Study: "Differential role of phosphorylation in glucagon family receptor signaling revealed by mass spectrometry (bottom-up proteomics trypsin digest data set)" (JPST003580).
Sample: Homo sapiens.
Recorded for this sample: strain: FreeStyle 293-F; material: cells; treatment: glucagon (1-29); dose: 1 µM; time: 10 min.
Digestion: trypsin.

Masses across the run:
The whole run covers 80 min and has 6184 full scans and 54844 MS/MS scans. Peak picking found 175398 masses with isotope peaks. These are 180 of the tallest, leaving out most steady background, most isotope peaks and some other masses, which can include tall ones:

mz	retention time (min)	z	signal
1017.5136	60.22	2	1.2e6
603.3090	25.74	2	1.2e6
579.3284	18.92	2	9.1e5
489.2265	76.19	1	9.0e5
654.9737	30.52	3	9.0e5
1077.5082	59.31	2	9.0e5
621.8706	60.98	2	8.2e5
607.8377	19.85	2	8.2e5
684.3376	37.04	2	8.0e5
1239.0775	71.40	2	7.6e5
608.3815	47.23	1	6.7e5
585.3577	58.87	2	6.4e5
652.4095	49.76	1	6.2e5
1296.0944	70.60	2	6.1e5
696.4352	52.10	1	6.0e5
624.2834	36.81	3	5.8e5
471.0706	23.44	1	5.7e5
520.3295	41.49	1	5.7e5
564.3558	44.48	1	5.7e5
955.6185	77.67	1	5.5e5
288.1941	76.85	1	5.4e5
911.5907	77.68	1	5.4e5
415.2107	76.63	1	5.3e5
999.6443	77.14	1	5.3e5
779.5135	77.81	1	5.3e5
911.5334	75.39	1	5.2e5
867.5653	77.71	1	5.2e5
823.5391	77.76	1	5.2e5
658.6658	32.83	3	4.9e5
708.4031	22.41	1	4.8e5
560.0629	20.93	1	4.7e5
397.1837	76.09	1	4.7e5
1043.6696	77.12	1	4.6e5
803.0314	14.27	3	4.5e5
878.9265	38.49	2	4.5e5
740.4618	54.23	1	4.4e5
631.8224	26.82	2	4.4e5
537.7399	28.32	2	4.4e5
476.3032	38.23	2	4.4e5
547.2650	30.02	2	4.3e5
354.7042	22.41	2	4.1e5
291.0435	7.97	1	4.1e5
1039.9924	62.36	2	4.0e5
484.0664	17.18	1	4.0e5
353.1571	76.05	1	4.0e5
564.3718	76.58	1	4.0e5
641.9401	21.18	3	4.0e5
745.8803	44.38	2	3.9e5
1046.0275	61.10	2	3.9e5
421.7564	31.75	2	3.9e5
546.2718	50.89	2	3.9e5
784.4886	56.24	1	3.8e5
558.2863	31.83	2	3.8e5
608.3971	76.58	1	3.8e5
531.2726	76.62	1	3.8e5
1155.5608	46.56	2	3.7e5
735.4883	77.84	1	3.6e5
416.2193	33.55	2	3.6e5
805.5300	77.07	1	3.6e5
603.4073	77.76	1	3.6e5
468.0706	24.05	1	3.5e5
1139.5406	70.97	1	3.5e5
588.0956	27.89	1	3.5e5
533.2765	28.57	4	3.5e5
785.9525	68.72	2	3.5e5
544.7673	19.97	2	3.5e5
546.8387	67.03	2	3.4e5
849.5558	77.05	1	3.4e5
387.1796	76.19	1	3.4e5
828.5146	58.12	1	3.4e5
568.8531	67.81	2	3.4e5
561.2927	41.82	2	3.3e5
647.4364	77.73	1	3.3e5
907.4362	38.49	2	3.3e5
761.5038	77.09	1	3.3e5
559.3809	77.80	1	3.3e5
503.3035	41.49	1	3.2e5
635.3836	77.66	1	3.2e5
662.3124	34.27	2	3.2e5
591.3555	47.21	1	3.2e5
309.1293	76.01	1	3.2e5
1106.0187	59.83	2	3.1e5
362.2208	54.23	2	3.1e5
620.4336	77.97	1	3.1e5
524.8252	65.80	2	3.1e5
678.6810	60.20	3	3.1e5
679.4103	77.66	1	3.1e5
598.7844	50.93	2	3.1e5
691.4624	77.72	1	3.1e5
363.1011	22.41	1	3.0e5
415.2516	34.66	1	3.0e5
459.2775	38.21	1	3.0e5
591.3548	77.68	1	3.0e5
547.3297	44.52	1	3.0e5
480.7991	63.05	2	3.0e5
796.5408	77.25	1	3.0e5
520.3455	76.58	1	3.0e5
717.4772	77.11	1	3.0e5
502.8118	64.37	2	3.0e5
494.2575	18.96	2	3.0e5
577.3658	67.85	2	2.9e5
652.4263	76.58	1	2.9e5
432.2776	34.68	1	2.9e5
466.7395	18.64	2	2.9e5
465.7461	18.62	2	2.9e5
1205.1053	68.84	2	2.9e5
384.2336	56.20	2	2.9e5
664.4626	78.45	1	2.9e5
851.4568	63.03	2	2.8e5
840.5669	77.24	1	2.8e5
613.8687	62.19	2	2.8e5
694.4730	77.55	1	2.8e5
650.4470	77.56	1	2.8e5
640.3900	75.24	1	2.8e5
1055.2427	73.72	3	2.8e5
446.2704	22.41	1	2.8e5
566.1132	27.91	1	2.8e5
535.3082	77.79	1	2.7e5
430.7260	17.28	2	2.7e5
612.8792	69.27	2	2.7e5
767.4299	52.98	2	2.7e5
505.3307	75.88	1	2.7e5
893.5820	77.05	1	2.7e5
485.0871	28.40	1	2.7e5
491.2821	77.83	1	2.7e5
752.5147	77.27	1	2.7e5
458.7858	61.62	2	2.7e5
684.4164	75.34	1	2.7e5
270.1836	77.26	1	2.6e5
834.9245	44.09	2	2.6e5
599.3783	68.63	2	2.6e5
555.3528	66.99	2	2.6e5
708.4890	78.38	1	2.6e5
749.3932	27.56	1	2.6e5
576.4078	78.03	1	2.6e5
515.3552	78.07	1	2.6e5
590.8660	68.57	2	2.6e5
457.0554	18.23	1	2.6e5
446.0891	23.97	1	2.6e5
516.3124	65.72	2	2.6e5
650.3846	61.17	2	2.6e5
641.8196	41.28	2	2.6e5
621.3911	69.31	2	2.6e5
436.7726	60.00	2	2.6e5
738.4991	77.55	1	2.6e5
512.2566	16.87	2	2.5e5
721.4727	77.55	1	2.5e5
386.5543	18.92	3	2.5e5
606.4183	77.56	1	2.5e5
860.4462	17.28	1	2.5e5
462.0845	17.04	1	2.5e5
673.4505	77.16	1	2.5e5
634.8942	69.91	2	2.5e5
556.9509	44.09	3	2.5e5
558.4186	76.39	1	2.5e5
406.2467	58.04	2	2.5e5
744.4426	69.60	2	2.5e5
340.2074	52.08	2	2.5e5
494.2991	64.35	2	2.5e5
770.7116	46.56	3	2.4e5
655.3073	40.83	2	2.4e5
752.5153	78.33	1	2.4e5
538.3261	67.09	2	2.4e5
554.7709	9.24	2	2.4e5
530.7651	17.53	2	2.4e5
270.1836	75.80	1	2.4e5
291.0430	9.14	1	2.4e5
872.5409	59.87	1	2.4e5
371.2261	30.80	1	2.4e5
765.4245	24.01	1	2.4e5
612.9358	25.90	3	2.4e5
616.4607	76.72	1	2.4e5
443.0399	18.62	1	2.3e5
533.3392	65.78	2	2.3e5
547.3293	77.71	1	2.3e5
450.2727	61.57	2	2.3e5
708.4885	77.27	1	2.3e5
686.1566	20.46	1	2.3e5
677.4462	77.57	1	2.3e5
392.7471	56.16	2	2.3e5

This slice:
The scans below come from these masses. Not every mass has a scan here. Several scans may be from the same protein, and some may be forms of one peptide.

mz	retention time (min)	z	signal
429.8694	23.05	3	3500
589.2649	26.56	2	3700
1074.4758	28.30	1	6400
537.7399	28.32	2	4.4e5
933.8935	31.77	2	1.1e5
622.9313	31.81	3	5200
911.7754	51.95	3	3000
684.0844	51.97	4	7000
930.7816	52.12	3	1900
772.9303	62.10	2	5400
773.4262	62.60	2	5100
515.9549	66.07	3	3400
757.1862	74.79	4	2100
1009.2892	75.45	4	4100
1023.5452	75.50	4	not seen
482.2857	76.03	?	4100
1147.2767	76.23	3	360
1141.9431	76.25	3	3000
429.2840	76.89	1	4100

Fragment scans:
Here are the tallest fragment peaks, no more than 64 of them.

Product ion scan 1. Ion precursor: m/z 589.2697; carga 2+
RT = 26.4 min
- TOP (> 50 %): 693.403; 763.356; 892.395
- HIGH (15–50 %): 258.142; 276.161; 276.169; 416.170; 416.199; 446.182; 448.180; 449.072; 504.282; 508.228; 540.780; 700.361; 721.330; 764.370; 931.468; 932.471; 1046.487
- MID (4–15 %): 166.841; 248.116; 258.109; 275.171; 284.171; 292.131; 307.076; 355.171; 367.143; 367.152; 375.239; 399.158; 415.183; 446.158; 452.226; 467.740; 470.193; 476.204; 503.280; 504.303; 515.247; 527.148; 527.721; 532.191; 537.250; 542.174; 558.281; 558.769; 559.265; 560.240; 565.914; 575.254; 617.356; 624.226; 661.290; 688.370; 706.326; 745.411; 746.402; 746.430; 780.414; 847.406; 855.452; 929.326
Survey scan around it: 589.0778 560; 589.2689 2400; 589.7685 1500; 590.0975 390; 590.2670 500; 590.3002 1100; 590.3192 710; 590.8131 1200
Best match: MDGEEIEVQK 85%; something unlisted 15%
Protein: Glucagon receptor (GCGR, P47871)
Ion assignments: 275.17 y2, 503.28 y4, 745.41 y6, 931.47 y8, 1046.49 y9, 258.14 y2-NH3, 515.25 y9-NH3 2+

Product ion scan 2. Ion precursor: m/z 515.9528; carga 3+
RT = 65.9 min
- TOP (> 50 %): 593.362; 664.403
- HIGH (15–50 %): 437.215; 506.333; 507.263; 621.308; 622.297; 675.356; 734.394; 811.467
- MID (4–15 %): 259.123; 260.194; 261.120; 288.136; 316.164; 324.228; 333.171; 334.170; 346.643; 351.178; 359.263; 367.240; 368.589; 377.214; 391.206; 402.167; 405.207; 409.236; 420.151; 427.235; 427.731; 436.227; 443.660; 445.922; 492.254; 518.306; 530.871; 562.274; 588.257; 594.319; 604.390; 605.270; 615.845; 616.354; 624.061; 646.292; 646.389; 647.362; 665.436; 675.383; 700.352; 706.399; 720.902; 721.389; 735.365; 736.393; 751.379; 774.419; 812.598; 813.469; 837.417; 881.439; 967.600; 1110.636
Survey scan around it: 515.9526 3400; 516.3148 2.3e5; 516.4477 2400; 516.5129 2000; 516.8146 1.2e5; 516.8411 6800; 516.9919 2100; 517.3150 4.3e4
Best match: NAIHANLFASFVLK at M+1 60%; NAIHAN[+0.9840]LFASFVLK 25%
The extra dalton could be deamidation or an isotope peak.
Protein: Glucagon receptor (GCGR, P47871)
Ion assignments for the leading candidate: 260.19 y2, 359.26 y3, 506.33 y4, 593.36 y5, 664.40 y6, 811.47 y7, 436.23 b4, 507.26 b5, 621.31 b6, 734.39 b7, 646.39 y6-H2O, 647.36 y6-NH3, 706.40 a7

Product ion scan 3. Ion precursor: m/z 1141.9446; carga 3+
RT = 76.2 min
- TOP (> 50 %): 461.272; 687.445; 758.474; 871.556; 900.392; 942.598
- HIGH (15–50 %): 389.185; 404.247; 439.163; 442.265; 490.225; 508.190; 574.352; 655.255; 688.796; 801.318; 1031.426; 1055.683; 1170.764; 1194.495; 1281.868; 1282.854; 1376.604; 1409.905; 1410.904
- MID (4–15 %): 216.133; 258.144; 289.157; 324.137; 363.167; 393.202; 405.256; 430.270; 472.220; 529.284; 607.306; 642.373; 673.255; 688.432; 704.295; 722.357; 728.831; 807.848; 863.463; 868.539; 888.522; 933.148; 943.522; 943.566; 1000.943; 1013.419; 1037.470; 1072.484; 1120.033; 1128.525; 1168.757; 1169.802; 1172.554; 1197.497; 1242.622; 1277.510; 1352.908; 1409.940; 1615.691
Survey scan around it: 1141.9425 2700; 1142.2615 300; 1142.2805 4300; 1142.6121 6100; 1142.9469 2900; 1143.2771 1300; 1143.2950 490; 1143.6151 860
Best match: [+57.0215]-MYSSFQVMYTVGYSLSLGALLLALAILGGLSK 75%; something unlisted 25%
Protein: Glucagon receptor (GCGR, P47871), if the peptide is right
Ion assignments: 404.25 y4, 461.27 y5, 574.35 y6, 687.45 y7, 758.47 y8, 871.56 y9, 942.60 y10, 1055.68 y11, 1168.76 y12, 1281.87 y13, 1352.91 y14, 1409.91 y15, 439.16 b3, 673.26 b5, 801.32 b6, 900.39 b7, 1031.43 b8, 1194.50 b9, 216.13 y2-H2O, 508.19 b4-H2O, 655.26 b5-H2O, 1013.42 b8-H2O, 1277.51 b10-H2O, 1376.60 b11-H2O, 324.14 a2, 258.14 TVG internal, 363.17 SFQ internal, 1410.90 y15 iso1

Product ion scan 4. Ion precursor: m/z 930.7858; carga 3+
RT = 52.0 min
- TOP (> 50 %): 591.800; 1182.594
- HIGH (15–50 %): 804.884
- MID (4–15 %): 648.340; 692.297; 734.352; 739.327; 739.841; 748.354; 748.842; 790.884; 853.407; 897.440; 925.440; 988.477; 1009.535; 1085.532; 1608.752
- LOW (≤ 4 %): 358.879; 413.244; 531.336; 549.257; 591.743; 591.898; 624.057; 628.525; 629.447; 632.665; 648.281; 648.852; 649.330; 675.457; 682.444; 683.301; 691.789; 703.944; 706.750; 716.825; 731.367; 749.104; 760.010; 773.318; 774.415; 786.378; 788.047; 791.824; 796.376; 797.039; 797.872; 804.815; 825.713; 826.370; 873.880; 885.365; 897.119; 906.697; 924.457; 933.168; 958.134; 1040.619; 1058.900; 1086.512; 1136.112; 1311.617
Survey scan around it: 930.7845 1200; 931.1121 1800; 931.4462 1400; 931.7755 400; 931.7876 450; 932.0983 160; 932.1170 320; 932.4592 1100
Best match: [+57.0215]-LYGDQC[+57.0215]HHNLSLLPPPTELVC[+57.0215]NR 25%; LYGDQC[+57.0215]H[+57.0215]HNLSLLPPPTELVC[+57.0215]NR 5%; LYGDQC[+57.0215]HH[+57.0215]NLSLLPPPTELVC[+57.0215]NR 5%; something unlisted 65%
Same sequence; the site is what is uncertain.
Protein: Glucagon receptor (GCGR, P47871), if the peptide is right
Ion assignments for the leading candidate: 988.48 y8, 1085.53 y9, 1182.59 y10, 591.80 y10 2+, 648.34 y11 2+, 591.74 b9 2+, 648.28 b10 2+, 691.79 b11 2+, 748.35 b12 2+, 1608.75 b13, 804.88 b13 2+, 853.41 b14 2+, 739.33 b12-H2O 2+, 739.84 b12-NH3 2+, 796.38 b13-NH3 2+

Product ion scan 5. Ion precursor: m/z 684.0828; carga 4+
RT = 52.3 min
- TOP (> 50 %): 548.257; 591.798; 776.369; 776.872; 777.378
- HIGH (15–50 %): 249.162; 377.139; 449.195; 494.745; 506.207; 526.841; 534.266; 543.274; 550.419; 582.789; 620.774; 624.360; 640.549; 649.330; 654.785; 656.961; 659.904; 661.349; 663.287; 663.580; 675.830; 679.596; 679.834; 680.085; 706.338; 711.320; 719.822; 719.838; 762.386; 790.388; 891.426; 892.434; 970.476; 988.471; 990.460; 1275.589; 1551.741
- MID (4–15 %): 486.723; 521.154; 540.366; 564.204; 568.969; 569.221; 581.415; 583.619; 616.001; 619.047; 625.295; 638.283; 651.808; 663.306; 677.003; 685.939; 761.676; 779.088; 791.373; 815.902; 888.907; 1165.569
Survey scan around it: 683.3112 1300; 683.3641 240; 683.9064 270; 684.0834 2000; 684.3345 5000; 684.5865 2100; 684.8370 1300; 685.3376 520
Best match: LYGDQC[+57.0215]HHNLSLLPPPTELVC[+57.0215]NR 99%
Protein: Glucagon receptor (GCGR, P47871)
Ion assignments: 548.26 y4, 661.35 y5, 790.39 y6, 891.43 y7, 988.47 y8, 494.75 y8 2+, 543.27 y9 2+, 591.80 y10 2+, 449.20 b4, 506.21 b8 2+, 663.29 b11 2+, 719.84 b12 2+, 1551.74 b13, 776.37 b13 2+, 762.39 b20 3+, 970.48 y8-H2O, 534.27 y9-H2O 2+, 1165.57 y10-NH3, 582.79 y10-H2O 2+, 654.79 b11-NH3 2+, 711.32 b12-NH3 2+, 815.90 b14-H2O 2+, 249.16 a2, 679.60 prec-H2O 4+, 679.83 prec-NH3 4+, 680.09 prec-NH3 4+ iso1, 776.87 b13 2+ iso1, 777.38 b13 2+ iso2, 892.43 y7 iso1

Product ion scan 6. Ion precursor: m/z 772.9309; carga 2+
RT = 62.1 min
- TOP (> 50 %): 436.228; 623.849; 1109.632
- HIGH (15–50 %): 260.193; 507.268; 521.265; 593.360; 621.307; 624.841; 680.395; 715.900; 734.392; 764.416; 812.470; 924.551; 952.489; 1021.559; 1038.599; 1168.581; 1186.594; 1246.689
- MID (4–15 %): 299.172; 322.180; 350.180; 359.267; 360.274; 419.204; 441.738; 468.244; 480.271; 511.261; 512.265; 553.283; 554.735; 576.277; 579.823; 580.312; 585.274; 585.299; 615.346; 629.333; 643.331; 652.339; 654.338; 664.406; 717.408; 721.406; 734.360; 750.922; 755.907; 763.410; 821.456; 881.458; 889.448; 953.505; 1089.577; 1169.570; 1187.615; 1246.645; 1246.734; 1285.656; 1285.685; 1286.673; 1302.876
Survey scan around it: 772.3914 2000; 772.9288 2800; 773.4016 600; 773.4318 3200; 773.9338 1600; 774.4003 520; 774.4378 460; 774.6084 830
Best match: NAIHANLFASFVLK 99%
Protein: Glucagon receptor (GCGR, P47871)
Ion assignments: 260.19 y2, 359.27 y3, 593.36 y5, 664.41 y6, 924.55 y8, 1038.60 y9, 1109.63 y10, 1246.69 y11, 623.85 y11 2+, 680.40 y12 2+, 715.90 y13 2+, 299.17 b3, 436.23 b4, 507.27 b5, 621.31 b6, 734.39 b7, 881.46 b8, 952.49 b9, 1186.59 b11, 1285.66 b12, 643.33 b12 2+, 1021.56 y9-NH3, 615.35 y11-NH3 2+, 419.20 b4-NH3, 468.24 b9-NH3 2+, 511.26 b10-H2O 2+, 1168.58 b11-H2O, 1169.57 b11-NH3, 585.30 b11-NH3 2+, 764.42 prec-NH3 2+

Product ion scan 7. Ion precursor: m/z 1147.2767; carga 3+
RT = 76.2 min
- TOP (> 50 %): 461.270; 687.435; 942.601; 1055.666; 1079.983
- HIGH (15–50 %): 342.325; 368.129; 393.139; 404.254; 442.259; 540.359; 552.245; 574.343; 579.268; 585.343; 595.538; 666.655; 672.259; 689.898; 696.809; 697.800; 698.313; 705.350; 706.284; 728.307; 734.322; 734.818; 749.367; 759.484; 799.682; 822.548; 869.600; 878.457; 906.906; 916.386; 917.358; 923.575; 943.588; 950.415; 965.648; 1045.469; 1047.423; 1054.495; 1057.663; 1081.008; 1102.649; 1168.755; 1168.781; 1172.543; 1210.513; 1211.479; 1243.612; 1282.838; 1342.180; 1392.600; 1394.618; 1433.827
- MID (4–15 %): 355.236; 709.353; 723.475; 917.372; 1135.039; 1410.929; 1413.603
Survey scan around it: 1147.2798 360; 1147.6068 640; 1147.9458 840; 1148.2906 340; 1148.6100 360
Best match: [+57.0215]-M[+15.9949]YSSFQVMYTVGYSLSLGALLLALAILGGLSK 40%; something unlisted 60%
Protein: Glucagon receptor (GCGR, P47871), if the peptide is right
Ion assignments: 404.25 y4, 461.27 y5, 687.44 y7, 942.60 y10, 1055.67 y11, 1168.76 y12, 368.13 b2, 916.39 b7, 1047.42 b8, 1210.51 b9, 1392.60 b11-H2O, 355.24 LGAL internal

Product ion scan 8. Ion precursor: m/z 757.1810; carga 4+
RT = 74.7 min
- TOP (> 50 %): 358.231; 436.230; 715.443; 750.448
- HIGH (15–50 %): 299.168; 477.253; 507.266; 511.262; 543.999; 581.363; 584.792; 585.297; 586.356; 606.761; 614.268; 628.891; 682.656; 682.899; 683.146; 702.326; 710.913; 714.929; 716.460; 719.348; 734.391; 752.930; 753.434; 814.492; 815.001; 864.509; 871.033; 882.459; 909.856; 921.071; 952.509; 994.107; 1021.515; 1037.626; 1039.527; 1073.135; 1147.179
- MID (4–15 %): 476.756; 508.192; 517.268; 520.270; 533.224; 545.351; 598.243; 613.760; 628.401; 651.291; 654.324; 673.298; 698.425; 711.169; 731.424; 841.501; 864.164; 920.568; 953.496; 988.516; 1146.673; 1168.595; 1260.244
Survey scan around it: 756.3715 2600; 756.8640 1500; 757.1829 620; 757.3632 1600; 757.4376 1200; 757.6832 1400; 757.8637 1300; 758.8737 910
Against scan 6, the neutral mass is about 1480.85 Da heavier. Shared peaks include that scan's b3, b4, b5, b7 and b9.
Best match: NAIHANLFASFVLKASSVLVIDGLLRTR 99%
Protein: Glucagon receptor (GCGR, P47871)
Ion assignments: 545.35 y4, 715.44 y6, 358.23 y6 2+, 714.93 y13 2+, 750.45 y14 2+, 814.49 y15 2+, 871.03 y16 2+, 920.57 y17 2+, 994.11 y18 2+, 1037.63 y19 2+, 1073.14 y20 2+, 1146.67 y21 2+, 1260.24 y23 2+, 864.16 y24 3+, 909.86 y25 3+, 710.91 y26 4+, 299.17 b3, 436.23 b4, 507.27 b5, 734.39 b7, 952.51 b9, 476.76 b9 2+, 1039.53 b10, 520.27 b10 2+, 698.43 y6-NH3, 1021.52 b10-H2O, 511.26 b10-H2O 2+, 1168.60 b11-H2O, 584.79 b11-H2O 2+, 585.30 b11-NH3 2+, 752.93 prec-NH3 4+, 711.17 y26 4+ iso1, 921.07 y17 2+ iso1, 1147.18 y21 2+ iso1

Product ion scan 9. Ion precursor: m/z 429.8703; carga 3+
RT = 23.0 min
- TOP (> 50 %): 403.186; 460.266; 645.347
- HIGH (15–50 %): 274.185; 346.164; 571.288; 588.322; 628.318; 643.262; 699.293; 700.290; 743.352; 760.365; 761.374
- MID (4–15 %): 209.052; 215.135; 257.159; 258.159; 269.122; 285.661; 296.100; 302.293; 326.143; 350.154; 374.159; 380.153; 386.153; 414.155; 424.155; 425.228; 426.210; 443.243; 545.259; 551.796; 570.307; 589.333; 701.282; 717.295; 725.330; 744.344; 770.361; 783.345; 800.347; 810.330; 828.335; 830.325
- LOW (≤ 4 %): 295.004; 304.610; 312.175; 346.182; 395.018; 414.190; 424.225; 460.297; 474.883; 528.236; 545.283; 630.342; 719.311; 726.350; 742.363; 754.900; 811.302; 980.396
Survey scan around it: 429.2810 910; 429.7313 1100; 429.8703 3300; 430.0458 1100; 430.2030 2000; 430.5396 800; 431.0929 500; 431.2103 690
Best match: [+57.0215]-RC[+57.0215]GPDGQWVR 75%; something unlisted 25%
Protein: Glucagon receptor (GCGR, P47871), if the peptide is right
Ion assignments: 274.19 y2, 460.27 y3, 588.32 y4, 645.35 y5, 760.37 y6, 374.16 b2, 528.24 b4, 643.26 b5, 700.29 b6, 828.34 b7, 257.16 y2-NH3, 443.24 y3-NH3, 571.29 y4-NH3, 628.32 y5-NH3, 742.36 y6-H2O, 743.35 y6-NH3, 414.16 b3-NH3, 810.33 b7-H2O, 811.30 b7-NH3, 346.16 a2, 403.19 a3, 800.35 a7

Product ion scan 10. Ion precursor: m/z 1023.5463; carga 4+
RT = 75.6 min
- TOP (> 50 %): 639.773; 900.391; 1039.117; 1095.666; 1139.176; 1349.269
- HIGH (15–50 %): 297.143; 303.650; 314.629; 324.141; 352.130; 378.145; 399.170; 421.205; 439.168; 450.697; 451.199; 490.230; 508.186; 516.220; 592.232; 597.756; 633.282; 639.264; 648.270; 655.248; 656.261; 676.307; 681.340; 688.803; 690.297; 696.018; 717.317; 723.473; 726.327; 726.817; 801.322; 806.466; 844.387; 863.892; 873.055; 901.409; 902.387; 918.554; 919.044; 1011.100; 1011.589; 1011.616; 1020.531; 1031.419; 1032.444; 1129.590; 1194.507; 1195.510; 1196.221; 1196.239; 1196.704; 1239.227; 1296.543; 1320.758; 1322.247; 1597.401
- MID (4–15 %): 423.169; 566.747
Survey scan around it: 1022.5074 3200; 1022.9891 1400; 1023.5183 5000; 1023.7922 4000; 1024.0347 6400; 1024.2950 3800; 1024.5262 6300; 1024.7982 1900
Best match: [+57.0215]-MYSSFQVMYTVGYSLSLGALLLALAILGGLSKLHC[+57.0215]TR 25%; M[+57.0215]YSSFQVMYTVGYSLSLGALLLALAILGGLSKLHC[+57.0215]TR 10%; something unlisted 65%
Same sequence; the site is what is uncertain.
Protein: Glucagon receptor (GCGR, P47871), if the peptide is right
Ion assignments for the leading candidate: 918.55 y17 2+, 1039.12 y20 2+, 1095.67 y21 2+, 1139.18 y22 2+, 1239.23 y24 2+, 1320.76 y25 2+, 1349.27 y26 2+, 352.13 b2, 439.17 b3, 801.32 b6, 900.39 b7, 1031.42 b8, 1194.51 b9, 508.19 b4-H2O, 655.25 b5-H2O, 324.14 a2, 421.21 YTVG internal

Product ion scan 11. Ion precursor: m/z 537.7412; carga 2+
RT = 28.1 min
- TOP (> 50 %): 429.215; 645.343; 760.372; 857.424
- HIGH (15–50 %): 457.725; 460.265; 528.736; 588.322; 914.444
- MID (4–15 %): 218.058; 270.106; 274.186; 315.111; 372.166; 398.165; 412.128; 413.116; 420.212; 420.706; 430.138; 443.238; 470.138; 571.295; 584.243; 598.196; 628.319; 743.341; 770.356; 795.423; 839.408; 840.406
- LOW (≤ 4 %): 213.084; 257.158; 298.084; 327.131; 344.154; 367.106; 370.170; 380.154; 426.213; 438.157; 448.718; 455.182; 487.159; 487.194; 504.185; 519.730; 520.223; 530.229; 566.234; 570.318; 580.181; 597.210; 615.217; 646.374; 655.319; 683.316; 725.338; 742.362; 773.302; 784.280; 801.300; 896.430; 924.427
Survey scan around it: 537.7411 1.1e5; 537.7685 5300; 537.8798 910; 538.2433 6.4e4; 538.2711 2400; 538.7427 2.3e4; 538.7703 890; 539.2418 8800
Best match: C[+57.0215]GPDGQWVR 99%
Protein: Glucagon receptor (GCGR, P47871)
Ion assignments: 274.19 y2, 460.27 y3, 588.32 y4, 645.34 y5, 760.37 y6, 857.42 y7, 429.22 y7 2+, 914.44 y8, 457.73 y8 2+, 218.06 b2, 315.11 b3, 430.14 b4, 487.16 b5, 615.22 b6, 801.30 b7, 257.16 y2-NH3, 443.24 y3-NH3, 571.30 y4-NH3, 628.32 y5-NH3, 742.36 y6-H2O, 743.34 y6-NH3, 839.41 y7-H2O, 420.21 y7-H2O 2+, 420.71 y7-NH3 2+, 896.43 y8-H2O, 448.72 y8-H2O 2+, 412.13 b4-H2O, 597.21 b6-H2O, 773.30 a7, 528.74 prec-H2O 2+, 213.08 PD internal, 270.11 GPD internal, 327.13 GPDG internal, 372.17 GQW internal, 398.17 PDGQ internal, 487.19 DGQW internal, 584.24 PDGQW internal, 683.32 PDGQWV internal

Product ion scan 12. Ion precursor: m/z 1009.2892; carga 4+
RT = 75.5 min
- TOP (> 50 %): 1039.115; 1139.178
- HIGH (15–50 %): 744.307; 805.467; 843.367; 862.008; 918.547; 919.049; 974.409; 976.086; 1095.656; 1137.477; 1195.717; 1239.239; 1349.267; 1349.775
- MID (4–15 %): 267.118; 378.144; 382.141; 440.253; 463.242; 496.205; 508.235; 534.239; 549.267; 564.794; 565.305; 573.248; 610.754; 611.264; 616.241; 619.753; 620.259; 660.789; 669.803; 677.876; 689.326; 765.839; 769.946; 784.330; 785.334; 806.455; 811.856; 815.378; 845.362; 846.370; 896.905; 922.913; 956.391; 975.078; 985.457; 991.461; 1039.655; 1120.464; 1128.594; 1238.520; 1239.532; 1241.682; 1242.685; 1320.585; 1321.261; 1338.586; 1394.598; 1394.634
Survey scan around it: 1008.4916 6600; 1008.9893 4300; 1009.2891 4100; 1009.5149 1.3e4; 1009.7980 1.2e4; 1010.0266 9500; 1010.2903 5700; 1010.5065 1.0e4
Best match: MYSSFQVMYTVGYSLSLGALLLALAILGGLSKLHC[+57.0215]TR 99%
Protein: Glucagon receptor (GCGR, P47871)
Ion assignments: 573.25 y4, 1128.59 y10, 564.79 y10 2+, 1241.68 y11, 677.88 y12 2+, 769.95 y14 2+, 805.47 y15 2+, 862.01 y16 2+, 918.55 y17 2+, 975.08 y18 2+, 1039.12 y20 2+, 1095.66 y21 2+, 1139.18 y22 2+, 1195.72 y23 2+, 1239.24 y24 2+, 1349.27 y26 2+, 382.14 b3, 616.24 b5, 744.31 b6, 843.37 b7, 974.41 b8, 1137.48 b9, 1238.52 b10, 1394.60 b12, 956.39 b8-H2O, 1120.46 b9-NH3, 1320.59 b11-NH3, 267.12 a2, 815.38 a7, 919.05 y17 2+ iso1, 1239.53 b10 iso1, 1242.69 y11 iso1, 1349.78 y26 2+ iso1

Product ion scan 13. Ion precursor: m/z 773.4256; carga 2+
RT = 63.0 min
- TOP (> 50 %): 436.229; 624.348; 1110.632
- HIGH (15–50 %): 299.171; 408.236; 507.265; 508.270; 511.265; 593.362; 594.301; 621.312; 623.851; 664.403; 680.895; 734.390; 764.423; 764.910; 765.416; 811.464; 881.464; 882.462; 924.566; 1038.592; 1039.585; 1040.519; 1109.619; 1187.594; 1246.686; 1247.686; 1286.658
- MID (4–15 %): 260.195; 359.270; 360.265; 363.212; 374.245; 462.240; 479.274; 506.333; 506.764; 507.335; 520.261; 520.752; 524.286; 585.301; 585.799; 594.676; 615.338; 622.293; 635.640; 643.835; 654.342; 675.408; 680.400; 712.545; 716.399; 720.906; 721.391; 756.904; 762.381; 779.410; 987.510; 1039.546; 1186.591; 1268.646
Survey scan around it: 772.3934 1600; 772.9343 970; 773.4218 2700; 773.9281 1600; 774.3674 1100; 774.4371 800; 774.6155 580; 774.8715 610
Compared with scan 6, this peptide measures about 0.99 Da heavier. The peaks in common include scan 6's b3, b4, b5, y2, y3, y5, y6 and y8. Shifted by that mass, divided by the ion's charge: scan 6's b6 to 622.29, b8 to 882.46, b11 to 1187.59, b12 to 1286.66, b12 2+ to 643.84.
Best match: NAIHAN[+0.9840]LFASFVLK 98%
Protein: Glucagon receptor (GCGR, P47871)
Ion assignments: 260.20 y2, 359.27 y3, 506.33 y4, 593.36 y5, 664.40 y6, 811.46 y7, 924.57 y8, 1039.59 y9, 1110.63 y10, 1247.69 y11, 624.35 y11 2+, 680.90 y12 2+, 716.40 y13 2+, 299.17 b3, 436.23 b4, 507.27 b5, 622.29 b6, 882.46 b8, 1040.52 b10, 520.75 b10 2+, 1187.59 b11, 594.30 b11 2+, 1286.66 b12, 643.84 b12 2+, 615.34 y11-H2O 2+, 585.30 b11-H2O 2+, 1268.65 b12-H2O, 408.24 a4, 479.27 a5, 764.42 prec-H2O 2+, 764.91 prec-NH3 2+, 585.80 b11-H2O 2+ iso1, 765.42 prec-NH3 2+ iso1

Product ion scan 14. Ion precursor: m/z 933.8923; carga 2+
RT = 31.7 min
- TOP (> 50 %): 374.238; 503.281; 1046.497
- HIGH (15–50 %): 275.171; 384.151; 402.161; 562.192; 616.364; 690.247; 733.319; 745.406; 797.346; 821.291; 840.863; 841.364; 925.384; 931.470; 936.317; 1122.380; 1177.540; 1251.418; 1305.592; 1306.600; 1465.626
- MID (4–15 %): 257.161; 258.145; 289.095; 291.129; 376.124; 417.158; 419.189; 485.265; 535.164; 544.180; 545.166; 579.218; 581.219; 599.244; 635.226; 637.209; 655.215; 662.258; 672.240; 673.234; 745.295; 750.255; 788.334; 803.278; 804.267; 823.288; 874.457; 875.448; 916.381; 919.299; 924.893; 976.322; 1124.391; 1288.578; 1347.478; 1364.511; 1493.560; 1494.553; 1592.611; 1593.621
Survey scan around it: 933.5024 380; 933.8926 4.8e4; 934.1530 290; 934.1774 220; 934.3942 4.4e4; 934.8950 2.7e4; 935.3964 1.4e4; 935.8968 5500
Against scan 1, the neutral mass is about 689.25 Da heavier. Recurring here: scan 1's y2, y4, y6, y8 and y9.
Best match: DASQC[+57.0215]QMDGEEIEVQK 99%
Protein: Glucagon receptor (GCGR, P47871)
Ion assignments: 275.17 y2, 374.24 y3, 503.28 y4, 616.36 y5, 745.41 y6, 874.46 y7, 931.47 y8, 1046.50 y9, 1177.54 y10, 1305.59 y11, 1465.63 y12, 733.32 y12 2+, 797.35 y13 2+, 840.86 y14 2+, 402.16 b4, 562.19 b5, 690.25 b6, 821.29 b7, 936.32 b8, 1122.38 b10, 1251.42 b11, 1364.51 b12, 1493.56 b13, 1592.61 b14, 257.16 y2-H2O, 258.15 y2-NH3, 485.27 y4-H2O, 1288.58 y11-NH3, 788.33 y13-H2O 2+, 384.15 b4-H2O, 544.18 b5-H2O, 545.17 b5-NH3, 672.24 b6-H2O, 803.28 b7-H2O, 804.27 b7-NH3, 919.30 b8-NH3, 976.32 b9-NH3, 1347.48 b12-NH3, 662.26 a6, 924.89 prec-H2O 2+, 925.38 prec-NH3 2+, 289.10 QC[+57.0215] internal, 376.12 SQC[+57.0215] internal, 535.16 C[+57.0215]QMD internal, 841.36 y14 2+ iso1, 1306.60 y11 iso1, 1494.55 b13 iso1, 1593.62 b14 iso1

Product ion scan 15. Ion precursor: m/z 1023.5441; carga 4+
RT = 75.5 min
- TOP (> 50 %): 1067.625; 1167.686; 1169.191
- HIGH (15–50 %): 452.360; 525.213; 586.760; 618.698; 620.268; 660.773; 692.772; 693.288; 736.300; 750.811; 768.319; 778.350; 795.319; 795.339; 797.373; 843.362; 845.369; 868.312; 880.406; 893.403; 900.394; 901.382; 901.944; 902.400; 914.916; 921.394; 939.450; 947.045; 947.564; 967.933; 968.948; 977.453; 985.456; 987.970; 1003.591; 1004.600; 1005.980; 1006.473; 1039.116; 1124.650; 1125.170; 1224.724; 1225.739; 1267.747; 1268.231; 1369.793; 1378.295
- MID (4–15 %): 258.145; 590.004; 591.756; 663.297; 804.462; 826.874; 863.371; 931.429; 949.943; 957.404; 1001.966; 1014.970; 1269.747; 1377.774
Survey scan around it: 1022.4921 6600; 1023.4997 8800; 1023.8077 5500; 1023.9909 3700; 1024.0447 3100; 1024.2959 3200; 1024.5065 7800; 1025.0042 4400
Best match: MYSSFQVMYTVGYSLSLGALLLALAILGGLSKLH[+57.0215]C[+57.0215]TR 35%; something unlisted 65%
Protein: Glucagon receptor (GCGR, P47871), if the peptide is right
Ion assignments: 947.05 y17 2+, 1003.59 y18 2+, 1039.12 y19 2+, 1067.63 y20 2+, 1167.69 y22 2+, 1267.75 y24 2+, 1377.77 y26 2+, 843.36 b7, 258.15 TVG internal

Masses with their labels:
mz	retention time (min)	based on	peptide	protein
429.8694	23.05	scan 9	[+57.0215]-RC[+57.0215]GPDGQWVR (uncertain)	GCGR, if the peptide is right
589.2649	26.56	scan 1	MDGEEIEVQK	GCGR
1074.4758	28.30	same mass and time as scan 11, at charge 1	C[+57.0215]GPDGQWVR	GCGR
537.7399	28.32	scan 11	C[+57.0215]GPDGQWVR	GCGR
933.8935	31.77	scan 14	DASQC[+57.0215]QMDGEEIEVQK	GCGR
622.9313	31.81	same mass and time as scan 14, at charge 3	DASQC[+57.0215]QMDGEEIEVQK	GCGR
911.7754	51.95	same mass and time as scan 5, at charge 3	LYGDQC[+57.0215]HHNLSLLPPPTELVC[+57.0215]NR	GCGR
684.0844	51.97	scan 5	LYGDQC[+57.0215]HHNLSLLPPPTELVC[+57.0215]NR	GCGR
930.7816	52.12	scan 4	[+57.0215]-LYGDQC[+57.0215]HHNLSLLPPPTELVC[+57.0215]NR (only a guess)	GCGR, if the peptide is right
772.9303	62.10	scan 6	NAIHANLFASFVLK	GCGR
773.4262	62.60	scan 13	NAIHAN[+0.9840]LFASFVLK	GCGR
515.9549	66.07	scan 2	NAIHANLFASFVLK at M+1 (uncertain)	GCGR
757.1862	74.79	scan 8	NAIHANLFASFVLKASSVLVIDGLLRTR	GCGR
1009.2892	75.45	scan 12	MYSSFQVMYTVGYSLSLGALLLALAILGGLSKLHC[+57.0215]TR	GCGR
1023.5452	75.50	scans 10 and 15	MYSSFQVMYTVGYSLSLGALLLALAILGGLSKLH[+57.0215]C[+57.0215]TR (only a guess)	GCGR, if the peptide is right
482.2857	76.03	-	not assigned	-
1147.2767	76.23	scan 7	[+57.0215]-M[+15.9949]YSSFQVMYTVGYSLSLGALLLALAILGGLSK (only a guess)	GCGR, if the peptide is right
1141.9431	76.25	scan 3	[+57.0215]-MYSSFQVMYTVGYSLSLGALLLALAILGGLSK (uncertain)	GCGR, if the peptide is right
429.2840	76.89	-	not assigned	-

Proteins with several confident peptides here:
- Scans 1, 2, 5, 6, 8, 11, 12, 13 and 14: 7 peptides of Glucagon receptor (GCGR, P47871). These scans cover residues 38-60, 100-108, 117-132 and 137-201 of its 477 residues. Scans 3, 4, 7, 9, 10 and 15 may belong here too.